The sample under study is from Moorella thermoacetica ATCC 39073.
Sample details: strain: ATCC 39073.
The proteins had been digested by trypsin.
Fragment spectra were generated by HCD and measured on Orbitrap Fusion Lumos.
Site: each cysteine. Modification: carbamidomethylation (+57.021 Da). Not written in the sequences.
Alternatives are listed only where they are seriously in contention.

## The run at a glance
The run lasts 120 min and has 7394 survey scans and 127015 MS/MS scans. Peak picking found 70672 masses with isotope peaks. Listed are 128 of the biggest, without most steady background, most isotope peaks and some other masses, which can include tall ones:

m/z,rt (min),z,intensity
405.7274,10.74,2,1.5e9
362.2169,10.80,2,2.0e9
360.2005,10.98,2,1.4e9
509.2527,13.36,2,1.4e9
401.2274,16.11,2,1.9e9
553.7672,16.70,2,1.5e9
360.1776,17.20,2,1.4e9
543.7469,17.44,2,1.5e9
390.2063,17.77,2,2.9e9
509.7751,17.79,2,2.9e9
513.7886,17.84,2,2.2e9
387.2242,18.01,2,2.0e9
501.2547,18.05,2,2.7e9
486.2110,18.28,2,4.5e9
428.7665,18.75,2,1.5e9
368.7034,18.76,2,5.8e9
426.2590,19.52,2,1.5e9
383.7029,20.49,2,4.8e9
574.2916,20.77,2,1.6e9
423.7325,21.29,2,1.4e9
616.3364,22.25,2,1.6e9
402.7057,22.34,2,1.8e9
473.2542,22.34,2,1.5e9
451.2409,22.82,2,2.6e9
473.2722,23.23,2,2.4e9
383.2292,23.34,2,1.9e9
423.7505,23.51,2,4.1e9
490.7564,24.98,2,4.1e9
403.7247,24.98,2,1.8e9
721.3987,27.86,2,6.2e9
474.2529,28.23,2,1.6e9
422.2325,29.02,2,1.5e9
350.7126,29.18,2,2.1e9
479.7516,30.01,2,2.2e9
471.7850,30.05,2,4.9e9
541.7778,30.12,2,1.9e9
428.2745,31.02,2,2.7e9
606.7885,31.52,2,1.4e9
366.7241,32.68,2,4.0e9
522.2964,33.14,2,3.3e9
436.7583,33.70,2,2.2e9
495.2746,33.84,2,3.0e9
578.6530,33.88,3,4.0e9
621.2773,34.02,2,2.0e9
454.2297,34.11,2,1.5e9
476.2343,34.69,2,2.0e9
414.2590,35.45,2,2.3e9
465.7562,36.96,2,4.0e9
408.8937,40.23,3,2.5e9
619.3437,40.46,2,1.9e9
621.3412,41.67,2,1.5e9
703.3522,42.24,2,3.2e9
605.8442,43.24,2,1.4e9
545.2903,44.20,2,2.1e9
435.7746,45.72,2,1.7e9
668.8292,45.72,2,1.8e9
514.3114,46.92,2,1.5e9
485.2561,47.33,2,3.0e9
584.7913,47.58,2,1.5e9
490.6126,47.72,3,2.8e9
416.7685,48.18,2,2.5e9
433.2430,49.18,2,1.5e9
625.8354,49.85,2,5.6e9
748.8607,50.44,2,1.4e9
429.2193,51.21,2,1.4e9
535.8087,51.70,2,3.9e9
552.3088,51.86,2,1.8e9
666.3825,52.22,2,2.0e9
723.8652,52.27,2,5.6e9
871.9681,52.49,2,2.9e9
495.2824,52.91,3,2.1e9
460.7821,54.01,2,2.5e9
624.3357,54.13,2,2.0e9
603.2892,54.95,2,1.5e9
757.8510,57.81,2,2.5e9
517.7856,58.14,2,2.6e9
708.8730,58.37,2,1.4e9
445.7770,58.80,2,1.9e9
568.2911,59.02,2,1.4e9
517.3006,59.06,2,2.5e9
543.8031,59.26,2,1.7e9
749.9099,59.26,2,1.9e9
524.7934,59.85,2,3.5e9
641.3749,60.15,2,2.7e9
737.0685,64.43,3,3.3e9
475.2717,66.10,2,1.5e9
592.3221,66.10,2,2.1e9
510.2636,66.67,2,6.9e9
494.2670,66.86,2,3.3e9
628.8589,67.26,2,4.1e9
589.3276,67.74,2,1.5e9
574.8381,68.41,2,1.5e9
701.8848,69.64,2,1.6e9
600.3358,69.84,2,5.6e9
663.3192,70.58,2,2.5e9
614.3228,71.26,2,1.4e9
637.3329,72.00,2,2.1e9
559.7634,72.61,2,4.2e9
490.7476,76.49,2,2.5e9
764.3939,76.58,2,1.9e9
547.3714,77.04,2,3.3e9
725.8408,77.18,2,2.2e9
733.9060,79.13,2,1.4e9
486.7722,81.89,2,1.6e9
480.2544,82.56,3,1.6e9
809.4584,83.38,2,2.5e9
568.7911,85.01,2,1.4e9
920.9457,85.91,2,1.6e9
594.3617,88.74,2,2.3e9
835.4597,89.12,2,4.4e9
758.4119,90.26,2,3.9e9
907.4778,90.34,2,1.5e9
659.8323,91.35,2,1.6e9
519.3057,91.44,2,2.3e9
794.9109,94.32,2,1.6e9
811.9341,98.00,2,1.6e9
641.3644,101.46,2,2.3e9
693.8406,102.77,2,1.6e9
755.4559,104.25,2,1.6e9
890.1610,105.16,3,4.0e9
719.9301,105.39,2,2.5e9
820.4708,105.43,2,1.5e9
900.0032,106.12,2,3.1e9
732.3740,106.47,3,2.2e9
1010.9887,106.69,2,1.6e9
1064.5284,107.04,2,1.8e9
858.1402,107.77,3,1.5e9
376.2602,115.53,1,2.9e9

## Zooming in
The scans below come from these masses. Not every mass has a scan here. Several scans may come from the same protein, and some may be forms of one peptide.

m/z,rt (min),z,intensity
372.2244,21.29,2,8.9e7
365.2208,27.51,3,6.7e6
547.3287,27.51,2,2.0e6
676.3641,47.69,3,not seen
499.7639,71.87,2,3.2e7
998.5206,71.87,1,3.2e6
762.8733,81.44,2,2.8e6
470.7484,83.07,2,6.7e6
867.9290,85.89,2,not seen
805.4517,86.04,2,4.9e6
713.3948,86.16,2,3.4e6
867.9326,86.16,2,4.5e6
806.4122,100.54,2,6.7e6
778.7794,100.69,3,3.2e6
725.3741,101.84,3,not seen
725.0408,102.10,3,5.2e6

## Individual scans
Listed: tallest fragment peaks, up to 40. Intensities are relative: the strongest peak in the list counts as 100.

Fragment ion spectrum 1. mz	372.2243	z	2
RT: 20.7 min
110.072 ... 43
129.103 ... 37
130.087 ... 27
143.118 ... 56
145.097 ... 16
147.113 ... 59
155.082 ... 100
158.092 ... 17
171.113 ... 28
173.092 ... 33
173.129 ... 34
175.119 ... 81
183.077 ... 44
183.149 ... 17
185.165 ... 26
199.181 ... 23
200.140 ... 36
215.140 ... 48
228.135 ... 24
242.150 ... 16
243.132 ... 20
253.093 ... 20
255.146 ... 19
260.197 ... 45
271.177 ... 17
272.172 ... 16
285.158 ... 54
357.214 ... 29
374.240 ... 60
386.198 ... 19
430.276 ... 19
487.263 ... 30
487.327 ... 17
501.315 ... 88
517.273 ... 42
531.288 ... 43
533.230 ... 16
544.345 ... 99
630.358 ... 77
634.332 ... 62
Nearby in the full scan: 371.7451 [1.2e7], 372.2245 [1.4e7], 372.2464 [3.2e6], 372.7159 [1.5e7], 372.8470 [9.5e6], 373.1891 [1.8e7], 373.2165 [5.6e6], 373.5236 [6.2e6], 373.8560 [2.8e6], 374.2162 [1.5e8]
First choice: LEAAALR (80%); alternatively none of these (20%)
Identified fragments: 158.092 y1-NH3, 175.119 y1, 215.140 a2, 243.132 b2, 271.177 y2-NH3, 430.276 y4, 501.315 y5, 630.358 y6

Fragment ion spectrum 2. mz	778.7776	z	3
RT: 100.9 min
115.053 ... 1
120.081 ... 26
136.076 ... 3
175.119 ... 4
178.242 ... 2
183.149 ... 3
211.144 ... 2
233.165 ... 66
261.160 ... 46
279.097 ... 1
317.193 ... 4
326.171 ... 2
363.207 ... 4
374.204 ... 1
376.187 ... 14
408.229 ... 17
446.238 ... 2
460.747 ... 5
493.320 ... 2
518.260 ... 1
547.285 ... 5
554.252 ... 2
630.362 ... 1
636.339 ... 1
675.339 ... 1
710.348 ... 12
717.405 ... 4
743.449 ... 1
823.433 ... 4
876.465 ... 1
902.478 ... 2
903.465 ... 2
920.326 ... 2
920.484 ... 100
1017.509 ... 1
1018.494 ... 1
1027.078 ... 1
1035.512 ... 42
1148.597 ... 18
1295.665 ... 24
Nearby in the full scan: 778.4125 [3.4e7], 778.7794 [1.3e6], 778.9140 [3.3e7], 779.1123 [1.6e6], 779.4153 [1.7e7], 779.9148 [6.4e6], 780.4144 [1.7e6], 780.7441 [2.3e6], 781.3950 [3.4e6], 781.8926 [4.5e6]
First choice: LAPPYIIQAIGNPDKLEAAALR (60%); alternatively none of these (40%)
Identified fragments: 136.076 imm Y, 175.119 y1, 630.362 y6, 717.405 y20+++, 743.449 y7, 1027.078 y19++
Likely interfering peptide: FIFIDPIYTEAAR, 2+, precursor 778.41. Ions: 261.160 b2, 317.193 y3, 408.229 b3, 446.238 y4, 547.285 y5, 636.339 b5, 710.348 y6, 823.433 y7, 920.484 y8, 1035.512 y9, 1148.597 y10, 1295.665 y11

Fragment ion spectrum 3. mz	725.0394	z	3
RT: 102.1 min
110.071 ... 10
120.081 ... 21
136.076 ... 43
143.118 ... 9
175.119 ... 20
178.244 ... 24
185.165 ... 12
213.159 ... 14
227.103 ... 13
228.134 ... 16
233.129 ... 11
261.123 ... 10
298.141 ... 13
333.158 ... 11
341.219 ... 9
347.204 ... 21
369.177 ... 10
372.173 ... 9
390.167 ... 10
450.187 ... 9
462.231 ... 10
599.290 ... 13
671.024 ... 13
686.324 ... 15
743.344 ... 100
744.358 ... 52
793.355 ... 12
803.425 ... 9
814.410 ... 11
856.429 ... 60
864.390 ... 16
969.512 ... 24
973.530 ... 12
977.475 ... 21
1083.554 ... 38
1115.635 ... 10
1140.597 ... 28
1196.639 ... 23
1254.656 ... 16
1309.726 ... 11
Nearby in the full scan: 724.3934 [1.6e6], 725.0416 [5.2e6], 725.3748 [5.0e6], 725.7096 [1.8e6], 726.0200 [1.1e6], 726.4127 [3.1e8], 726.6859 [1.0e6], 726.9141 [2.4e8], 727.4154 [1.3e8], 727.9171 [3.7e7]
First choice: YPEAANFALLNLLGSHDTAR (99%)
Identified fragments: 110.071 imm H, 120.081 imm F, 136.076 imm Y, 175.119 y1, 227.103 internal-PE, 228.134 internal-LN, 233.129 a2, 261.123 b2, 298.141 internal-PEA, 333.158 internal-ANF, 341.219 internal-LLN, 347.204 y3, 369.177 internal-PEAA, 372.173 y7++, 390.167 b3, 462.231 y4, 599.290 y5, 686.324 y6, 743.344 y7, 793.355 b7, 856.429 y8, 864.390 b8, 969.512 y9, 977.475 b9, 1083.554 y10, 1196.639 y11, 1309.726 y12

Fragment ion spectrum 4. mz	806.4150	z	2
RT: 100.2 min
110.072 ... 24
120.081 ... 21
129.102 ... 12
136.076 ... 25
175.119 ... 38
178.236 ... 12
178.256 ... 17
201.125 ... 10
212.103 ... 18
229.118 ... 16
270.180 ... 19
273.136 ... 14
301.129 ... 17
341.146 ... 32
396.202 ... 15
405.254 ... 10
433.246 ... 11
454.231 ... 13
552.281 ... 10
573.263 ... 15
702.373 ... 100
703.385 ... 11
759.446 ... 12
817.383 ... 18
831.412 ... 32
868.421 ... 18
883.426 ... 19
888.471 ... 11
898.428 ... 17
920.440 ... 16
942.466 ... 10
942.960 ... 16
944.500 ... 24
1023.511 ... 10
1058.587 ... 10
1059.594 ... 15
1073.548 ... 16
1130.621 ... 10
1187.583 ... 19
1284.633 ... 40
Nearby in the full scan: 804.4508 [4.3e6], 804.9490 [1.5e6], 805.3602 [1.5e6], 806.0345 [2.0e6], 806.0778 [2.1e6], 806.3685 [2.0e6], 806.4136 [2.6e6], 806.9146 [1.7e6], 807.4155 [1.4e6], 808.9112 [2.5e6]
First choice: LDVPNEIEPPFWR (99%)
Identified fragments: 120.081 imm F, 175.119 y1, 201.125 a2, 212.103 internal-PN, 229.118 b2, 341.146 internal-PNE, 454.231 internal-PNEI, 702.373 y5, 831.412 y6, 944.500 y7, 1073.548 y8, 1187.583 y9, 1284.633 y10

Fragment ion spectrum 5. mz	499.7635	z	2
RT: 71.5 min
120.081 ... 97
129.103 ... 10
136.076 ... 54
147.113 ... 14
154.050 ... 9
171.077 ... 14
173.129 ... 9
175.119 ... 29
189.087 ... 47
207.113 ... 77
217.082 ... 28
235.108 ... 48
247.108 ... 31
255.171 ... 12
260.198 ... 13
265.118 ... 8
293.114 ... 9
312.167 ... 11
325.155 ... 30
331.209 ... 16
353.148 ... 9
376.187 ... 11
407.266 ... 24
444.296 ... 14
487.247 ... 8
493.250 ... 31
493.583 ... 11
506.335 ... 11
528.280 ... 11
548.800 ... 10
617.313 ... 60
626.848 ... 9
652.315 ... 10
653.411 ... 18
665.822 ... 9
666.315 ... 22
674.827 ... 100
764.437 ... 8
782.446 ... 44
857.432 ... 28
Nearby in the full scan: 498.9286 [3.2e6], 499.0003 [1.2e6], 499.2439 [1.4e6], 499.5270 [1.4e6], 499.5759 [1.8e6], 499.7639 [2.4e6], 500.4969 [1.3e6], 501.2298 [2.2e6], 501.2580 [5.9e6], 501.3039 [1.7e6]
First choice: SEEFVFLK (99%)
Identified fragments: 120.081 imm F, 129.103 y1-H2O, 147.113 y1, 189.087 a2, 217.082 b2, 260.198 y2, 376.187 internal-EFV, 407.266 y3, 506.335 y4, 764.437 y6-H2O, 782.446 y6

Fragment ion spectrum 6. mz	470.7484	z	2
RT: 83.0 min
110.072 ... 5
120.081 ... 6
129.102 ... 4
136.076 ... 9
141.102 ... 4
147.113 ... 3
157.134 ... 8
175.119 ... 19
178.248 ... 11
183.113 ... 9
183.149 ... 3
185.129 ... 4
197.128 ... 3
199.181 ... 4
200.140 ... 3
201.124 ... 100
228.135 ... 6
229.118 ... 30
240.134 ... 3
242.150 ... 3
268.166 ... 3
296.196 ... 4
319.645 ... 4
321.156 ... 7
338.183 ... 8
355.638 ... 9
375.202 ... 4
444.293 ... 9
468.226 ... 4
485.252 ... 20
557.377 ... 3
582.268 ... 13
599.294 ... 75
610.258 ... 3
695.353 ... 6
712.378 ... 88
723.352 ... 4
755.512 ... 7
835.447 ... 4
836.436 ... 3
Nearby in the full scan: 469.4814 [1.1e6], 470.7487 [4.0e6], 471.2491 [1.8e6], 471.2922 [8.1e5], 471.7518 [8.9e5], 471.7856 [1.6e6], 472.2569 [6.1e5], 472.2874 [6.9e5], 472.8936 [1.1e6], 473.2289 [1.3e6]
First choice: DLLNFYR (99%)
Identified fragments: 120.081 imm F, 136.076 imm Y, 175.119 y1, 200.140 internal-LN-CO, 201.124 a2, 228.135 internal-LN, 229.118 b2, 321.156 y2-NH3, 338.183 y2, 375.202 internal-LNF, 468.226 y3-NH3, 485.252 y3, 582.268 y4-NH3, 599.294 y4, 695.353 y5-NH3, 712.378 y5

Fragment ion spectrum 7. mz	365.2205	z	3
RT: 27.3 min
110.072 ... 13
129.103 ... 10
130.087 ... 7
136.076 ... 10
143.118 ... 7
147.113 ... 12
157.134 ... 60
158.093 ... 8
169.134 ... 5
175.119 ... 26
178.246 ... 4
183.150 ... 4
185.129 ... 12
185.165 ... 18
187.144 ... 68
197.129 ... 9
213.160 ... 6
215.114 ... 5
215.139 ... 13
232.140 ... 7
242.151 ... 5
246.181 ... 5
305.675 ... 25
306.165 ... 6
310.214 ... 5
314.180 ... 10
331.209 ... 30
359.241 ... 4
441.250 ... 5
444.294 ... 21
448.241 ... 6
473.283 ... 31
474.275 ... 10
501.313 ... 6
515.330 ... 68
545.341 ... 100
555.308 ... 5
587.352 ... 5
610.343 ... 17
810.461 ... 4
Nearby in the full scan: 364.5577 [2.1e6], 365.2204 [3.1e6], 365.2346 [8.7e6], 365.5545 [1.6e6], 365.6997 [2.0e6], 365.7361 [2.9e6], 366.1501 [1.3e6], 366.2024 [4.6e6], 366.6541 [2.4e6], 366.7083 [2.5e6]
First choice: LVASLHGAGIR (98%)
Identified fragments: 110.072 imm H, 158.093 y1-NH3, 175.119 y1, 185.165 a2, 213.160 b2, 242.151 internal-AGI, 305.675 y6++, 441.250 y9++, 473.283 y5, 610.343 y6, 810.461 y8

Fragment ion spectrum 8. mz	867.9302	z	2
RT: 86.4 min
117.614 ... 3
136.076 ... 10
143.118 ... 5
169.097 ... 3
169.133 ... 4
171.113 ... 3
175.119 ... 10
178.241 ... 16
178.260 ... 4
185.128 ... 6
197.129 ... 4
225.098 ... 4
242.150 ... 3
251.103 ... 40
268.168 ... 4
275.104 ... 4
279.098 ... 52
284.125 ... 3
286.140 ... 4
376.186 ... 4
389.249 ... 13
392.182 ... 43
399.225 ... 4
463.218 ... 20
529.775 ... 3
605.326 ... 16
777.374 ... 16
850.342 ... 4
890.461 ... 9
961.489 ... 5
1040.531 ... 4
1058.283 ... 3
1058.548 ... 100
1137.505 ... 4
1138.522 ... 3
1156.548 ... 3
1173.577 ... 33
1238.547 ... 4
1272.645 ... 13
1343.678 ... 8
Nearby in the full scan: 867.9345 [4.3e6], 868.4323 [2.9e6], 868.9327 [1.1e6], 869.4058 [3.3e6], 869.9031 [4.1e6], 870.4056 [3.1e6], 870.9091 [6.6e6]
First choice: DYLAVDPALGDTDTLR (99%)
Identified fragments: 136.076 imm Y, 143.118 internal-AV-CO, 169.097 internal-PA, 171.113 internal-AV, 175.119 y1, 185.128 internal-LA, 242.150 internal-ALG, 251.103 a2, 279.098 b2, 284.125 internal-DPA, 286.140 internal-AVD, 389.249 y3, 392.182 b3, 399.225 internal-LAVD, 463.218 b4, 529.775 y10++, 605.326 y5, 777.374 y7, 890.461 y8, 961.489 y9, 1040.531 y10-H2O, 1058.548 y10, 1156.548 y11-NH3, 1173.577 y11, 1272.645 y12, 1343.678 y13

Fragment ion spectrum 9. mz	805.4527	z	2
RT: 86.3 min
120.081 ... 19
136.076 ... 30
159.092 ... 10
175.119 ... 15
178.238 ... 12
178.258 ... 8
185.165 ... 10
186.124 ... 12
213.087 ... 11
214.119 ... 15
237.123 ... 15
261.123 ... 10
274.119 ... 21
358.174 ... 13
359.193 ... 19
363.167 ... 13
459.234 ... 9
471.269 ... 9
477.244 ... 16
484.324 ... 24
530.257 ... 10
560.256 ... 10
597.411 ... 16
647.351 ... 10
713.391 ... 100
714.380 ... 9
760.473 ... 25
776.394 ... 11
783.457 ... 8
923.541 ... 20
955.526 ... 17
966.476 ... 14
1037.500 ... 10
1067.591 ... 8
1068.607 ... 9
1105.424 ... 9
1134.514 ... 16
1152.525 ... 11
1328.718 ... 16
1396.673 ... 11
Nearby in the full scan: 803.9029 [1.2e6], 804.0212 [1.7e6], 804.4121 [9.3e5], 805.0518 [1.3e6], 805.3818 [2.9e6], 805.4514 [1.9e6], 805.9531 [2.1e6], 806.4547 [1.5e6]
First choice: LAPPYIIQAIGNPDK (99%)
Identified fragments: 136.076 imm Y, 359.193 y3, 530.257 y5, 713.391 y13++, 714.380 y7, 955.526 y9, 1068.607 y10, 1328.718 y12

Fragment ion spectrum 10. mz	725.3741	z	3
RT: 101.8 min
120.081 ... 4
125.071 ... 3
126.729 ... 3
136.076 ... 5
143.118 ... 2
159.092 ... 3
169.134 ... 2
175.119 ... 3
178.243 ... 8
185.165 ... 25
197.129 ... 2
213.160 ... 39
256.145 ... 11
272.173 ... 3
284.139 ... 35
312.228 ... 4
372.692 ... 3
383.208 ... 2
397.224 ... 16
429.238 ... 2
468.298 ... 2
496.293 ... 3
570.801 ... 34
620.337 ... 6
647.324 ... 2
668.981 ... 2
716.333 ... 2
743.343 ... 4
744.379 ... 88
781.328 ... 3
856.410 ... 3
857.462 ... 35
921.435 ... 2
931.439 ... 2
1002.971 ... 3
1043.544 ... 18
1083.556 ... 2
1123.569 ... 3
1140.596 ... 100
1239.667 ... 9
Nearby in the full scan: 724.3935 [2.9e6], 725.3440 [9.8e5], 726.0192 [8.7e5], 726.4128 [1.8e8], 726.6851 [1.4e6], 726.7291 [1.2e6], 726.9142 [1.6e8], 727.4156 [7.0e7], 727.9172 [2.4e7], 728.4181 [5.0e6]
First choice: YPEAANFALLNLLGSHDTAR selected as M+1 (55%); alternatively none of these (45%)
Identified fragments: 120.081 imm F, 136.076 imm Y, 175.119 y1, 743.343 y7, 856.410 y8, 1083.556 y10

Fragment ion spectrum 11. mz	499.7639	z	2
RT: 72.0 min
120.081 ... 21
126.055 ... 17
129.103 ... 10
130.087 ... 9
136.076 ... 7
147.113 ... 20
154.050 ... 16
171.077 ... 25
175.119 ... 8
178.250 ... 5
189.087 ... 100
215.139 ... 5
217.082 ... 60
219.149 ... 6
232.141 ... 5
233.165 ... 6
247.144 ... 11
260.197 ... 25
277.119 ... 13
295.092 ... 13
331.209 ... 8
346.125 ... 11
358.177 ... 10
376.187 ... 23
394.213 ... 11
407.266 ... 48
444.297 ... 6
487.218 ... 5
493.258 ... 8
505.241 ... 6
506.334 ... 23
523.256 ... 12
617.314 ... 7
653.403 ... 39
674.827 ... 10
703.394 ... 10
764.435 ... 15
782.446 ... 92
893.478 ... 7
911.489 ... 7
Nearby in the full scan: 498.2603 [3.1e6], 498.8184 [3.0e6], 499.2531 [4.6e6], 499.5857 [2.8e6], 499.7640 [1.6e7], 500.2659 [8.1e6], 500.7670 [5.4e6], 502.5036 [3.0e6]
Same precursor as scan 5 and at about the same time. Shared peaks include scan 5's b2, y1, y2, y3, y4 and y6.
First choice: SEEFVFLK (99%)
Identified fragments: 120.081 imm F, 129.103 y1-H2O, 130.087 y1-NH3, 147.113 y1, 189.087 a2, 217.082 b2, 219.149 internal-FV-CO, 247.144 internal-FV, 260.197 y2, 277.119 internal-EF, 346.125 b3, 358.177 internal-EFV-H2O, 376.187 internal-EFV, 394.213 internal-FVF, 407.266 y3, 506.334 y4, 523.256 internal-EFVF, 653.403 y5, 764.435 y6-H2O, 782.446 y6, 893.478 y7-H2O, 911.489 y7

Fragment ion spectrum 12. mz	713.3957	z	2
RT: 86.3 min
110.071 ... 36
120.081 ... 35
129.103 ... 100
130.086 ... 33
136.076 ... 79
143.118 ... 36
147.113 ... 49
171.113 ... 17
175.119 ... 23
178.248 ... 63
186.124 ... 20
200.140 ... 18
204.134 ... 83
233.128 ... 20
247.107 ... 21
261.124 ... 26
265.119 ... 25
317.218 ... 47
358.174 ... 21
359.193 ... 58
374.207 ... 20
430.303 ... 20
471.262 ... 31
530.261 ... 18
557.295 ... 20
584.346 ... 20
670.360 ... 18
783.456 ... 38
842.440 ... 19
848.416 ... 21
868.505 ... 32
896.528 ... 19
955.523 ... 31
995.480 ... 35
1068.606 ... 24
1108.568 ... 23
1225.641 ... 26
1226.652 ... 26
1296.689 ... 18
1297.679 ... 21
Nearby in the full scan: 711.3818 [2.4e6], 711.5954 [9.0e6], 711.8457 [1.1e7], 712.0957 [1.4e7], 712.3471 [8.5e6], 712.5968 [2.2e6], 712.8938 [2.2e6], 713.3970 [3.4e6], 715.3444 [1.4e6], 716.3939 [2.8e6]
Relative to scan 9, the neutral mass is about 184.11 Da lighter. The peaks in common include scan 9's y3, y5, y9 and y10.
First choice: PPYIIQAIGNPDK (90%)
Identified fragments: 129.103 y1-H2O, 130.086 y1-NH3, 136.076 imm Y, 147.113 y1, 358.174 b3, 359.193 y3, 374.207 internal-PYI, 471.262 b4, 530.261 y5, 584.346 b5, 842.440 y8, 896.528 b8, 955.523 y9, 1068.606 y10
Likely interfering peptide: KADEIYQFLLGK, 2+, precursor 712.89. Ions: 200.140 b2, 204.134 y2, 317.218 y3, 430.303 y4, 557.295 b5, 848.416 b7, 995.480 b8, 1108.568 b9, 1225.641 y10, 1296.689 y11

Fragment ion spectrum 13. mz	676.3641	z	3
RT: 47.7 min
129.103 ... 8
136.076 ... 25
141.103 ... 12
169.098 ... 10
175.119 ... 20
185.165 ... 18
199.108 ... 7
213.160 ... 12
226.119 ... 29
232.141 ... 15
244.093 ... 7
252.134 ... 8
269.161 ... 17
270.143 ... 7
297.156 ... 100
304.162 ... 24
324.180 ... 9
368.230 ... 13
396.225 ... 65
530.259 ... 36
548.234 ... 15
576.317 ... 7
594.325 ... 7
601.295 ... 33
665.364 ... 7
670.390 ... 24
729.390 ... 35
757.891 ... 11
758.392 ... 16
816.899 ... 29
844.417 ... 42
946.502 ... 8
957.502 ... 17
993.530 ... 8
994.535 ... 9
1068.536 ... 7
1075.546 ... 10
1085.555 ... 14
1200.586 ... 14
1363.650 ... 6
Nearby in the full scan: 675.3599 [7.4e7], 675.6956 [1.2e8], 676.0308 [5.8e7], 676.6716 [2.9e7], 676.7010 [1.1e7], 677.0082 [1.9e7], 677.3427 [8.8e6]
First choice: no reliable match

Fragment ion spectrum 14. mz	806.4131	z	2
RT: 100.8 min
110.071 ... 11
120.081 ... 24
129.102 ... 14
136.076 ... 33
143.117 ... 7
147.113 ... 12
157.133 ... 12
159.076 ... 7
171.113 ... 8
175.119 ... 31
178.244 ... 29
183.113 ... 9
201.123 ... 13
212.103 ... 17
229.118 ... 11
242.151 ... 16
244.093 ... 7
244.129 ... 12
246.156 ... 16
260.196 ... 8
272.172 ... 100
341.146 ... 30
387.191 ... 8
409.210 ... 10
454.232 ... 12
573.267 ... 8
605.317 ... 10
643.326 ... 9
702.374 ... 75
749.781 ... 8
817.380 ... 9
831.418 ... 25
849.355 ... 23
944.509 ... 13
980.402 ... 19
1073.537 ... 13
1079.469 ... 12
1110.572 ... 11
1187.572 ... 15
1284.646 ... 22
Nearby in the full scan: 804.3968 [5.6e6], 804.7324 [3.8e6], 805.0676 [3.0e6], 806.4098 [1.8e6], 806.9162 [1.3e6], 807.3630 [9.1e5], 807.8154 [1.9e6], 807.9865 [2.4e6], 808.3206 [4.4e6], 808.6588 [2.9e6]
The same precursor as scan 4. Shared peaks include scan 4's b2, y1, y5, y6, y7, y8, y9 and y10.
First choice: LDVPNEIEPPFWR (99%)
Identified fragments: 120.081 imm F, 175.119 y1, 201.123 a2, 229.118 b2, 341.146 internal-PNE, 454.232 internal-PNEI, 605.317 y4, 702.374 y5, 831.418 y6, 944.509 y7, 1073.537 y8, 1187.572 y9, 1284.646 y10

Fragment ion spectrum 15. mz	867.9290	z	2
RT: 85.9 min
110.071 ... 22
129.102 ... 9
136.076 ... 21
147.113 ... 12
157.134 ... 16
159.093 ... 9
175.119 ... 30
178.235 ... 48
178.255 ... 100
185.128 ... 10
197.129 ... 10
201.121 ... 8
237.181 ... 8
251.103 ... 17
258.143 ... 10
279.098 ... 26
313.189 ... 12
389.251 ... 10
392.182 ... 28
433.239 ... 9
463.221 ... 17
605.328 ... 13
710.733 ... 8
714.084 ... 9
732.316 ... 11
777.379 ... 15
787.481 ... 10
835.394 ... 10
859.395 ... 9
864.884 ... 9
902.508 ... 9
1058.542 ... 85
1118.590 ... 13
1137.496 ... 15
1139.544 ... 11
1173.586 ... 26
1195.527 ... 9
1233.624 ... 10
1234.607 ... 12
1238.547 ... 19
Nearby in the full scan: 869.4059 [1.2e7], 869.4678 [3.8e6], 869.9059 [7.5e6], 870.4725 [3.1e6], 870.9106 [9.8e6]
Same precursor as scan 8. Recurring here: that scan's b3, b4, y1, y3, y5, y7, y10 and y11.
First choice: DYLAVDPALGDTDTLR (99%)
Identified fragments: 136.076 imm Y, 175.119 y1, 251.103 a2, 279.098 b2, 389.251 y3, 392.182 b3, 463.221 b4, 605.328 y5, 777.379 y7, 1058.542 y10, 1173.586 y11

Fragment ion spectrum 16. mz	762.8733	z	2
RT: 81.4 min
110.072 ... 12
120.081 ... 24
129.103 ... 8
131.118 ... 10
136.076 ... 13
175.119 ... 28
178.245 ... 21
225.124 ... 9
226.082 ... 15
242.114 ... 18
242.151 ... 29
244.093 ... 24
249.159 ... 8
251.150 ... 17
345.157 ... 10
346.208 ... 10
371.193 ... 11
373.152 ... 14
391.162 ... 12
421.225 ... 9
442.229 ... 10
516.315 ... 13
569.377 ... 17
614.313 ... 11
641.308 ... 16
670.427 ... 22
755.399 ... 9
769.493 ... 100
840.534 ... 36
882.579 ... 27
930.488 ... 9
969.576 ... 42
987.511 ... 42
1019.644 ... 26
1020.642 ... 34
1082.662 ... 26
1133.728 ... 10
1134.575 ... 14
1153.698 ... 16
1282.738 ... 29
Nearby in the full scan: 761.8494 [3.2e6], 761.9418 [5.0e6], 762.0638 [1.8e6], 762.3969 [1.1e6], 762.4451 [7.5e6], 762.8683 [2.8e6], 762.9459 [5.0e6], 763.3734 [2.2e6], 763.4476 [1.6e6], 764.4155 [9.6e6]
First choice: ENFFGGDLEGIQAK (90%)
Identified fragments: 120.081 imm F, 129.103 y1-H2O, 226.082 b2-H2O, 244.093 b2, 346.208 y3, 373.152 b3-H2O, 391.162 b3, 516.315 y5, 930.488 y9, 987.511 y10, 1134.575 y11
Likely interfering peptide: LQEALEAVTPLAIR, 2+, precursor 762.44. Ions: 175.119 y1, 242.151 b2, 371.193 b3, 442.229 b4, 569.377 y5, 670.427 y6, 769.493 y7, 840.534 y8, 969.576 y9, 1082.662 y10, 1153.698 y11, 1282.738 y12

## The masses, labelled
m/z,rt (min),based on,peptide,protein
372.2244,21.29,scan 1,LEAAALR (uncertain),"DUF881 domain-containing protein (Q2RGA3), if the peptide is right"
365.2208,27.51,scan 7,LVASLHGAGIR,"Alpha amylase, catalytic region (Q2RHD3)"
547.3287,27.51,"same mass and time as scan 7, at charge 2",LVASLHGAGIR,"Alpha amylase, catalytic region (Q2RHD3)"
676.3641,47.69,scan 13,unknown,-
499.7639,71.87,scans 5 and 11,SEEFVFLK,DUF881 domain-containing protein (Q2RGA3)
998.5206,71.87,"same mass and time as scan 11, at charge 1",SEEFVFLK,DUF881 domain-containing protein (Q2RGA3)
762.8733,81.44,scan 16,ENFFGGDLEGIQAK,"Alpha amylase, catalytic region (Q2RHD3)"
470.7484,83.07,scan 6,DLLNFYR,"Alpha amylase, catalytic region (Q2RHD3)"
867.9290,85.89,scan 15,DYLAVDPALGDTDTLR,"Alpha amylase, catalytic region (Q2RHD3)"
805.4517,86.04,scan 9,LAPPYIIQAIGNPDK,DUF881 domain-containing protein (Q2RGA3)
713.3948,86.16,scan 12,PPYIIQAIGNPDK,DUF881 domain-containing protein (Q2RGA3)
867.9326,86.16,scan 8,DYLAVDPALGDTDTLR,"Alpha amylase, catalytic region (Q2RHD3)"
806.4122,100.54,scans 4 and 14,LDVPNEIEPPFWR,"Alpha amylase, catalytic region (Q2RHD3)"
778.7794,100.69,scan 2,LAPPYIIQAIGNPDKLEAAALR (uncertain),"DUF881 domain-containing protein (Q2RGA3), if the peptide is right"
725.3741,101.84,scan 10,YPEAANFALLNLLGSHDTAR selected as M+1 (uncertain),"Alpha amylase, catalytic region (Q2RHD3), if the peptide is right"
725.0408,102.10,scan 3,YPEAANFALLNLLGSHDTAR,"Alpha amylase, catalytic region (Q2RHD3)"

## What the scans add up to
- Scans 3, 4, 6, 7, 8, 14, 15 and 16: 6 peptides of Alpha amylase, catalytic region (Moth_1856, Q2RHD3). These scans cover residues 150-163, 193-208, 210-220, 309-321, 390-409 and 481-487 of its 586 residues. Scan 10 may belong here too.
- Scans 5, 9, 11 and 12: 3 peptides of DUF881 domain-containing protein (Moth_2249, Q2RGA3). These scans cover residues 178-192 and 200-207 of its 244 residues. Scans 1 and 2 may belong here too.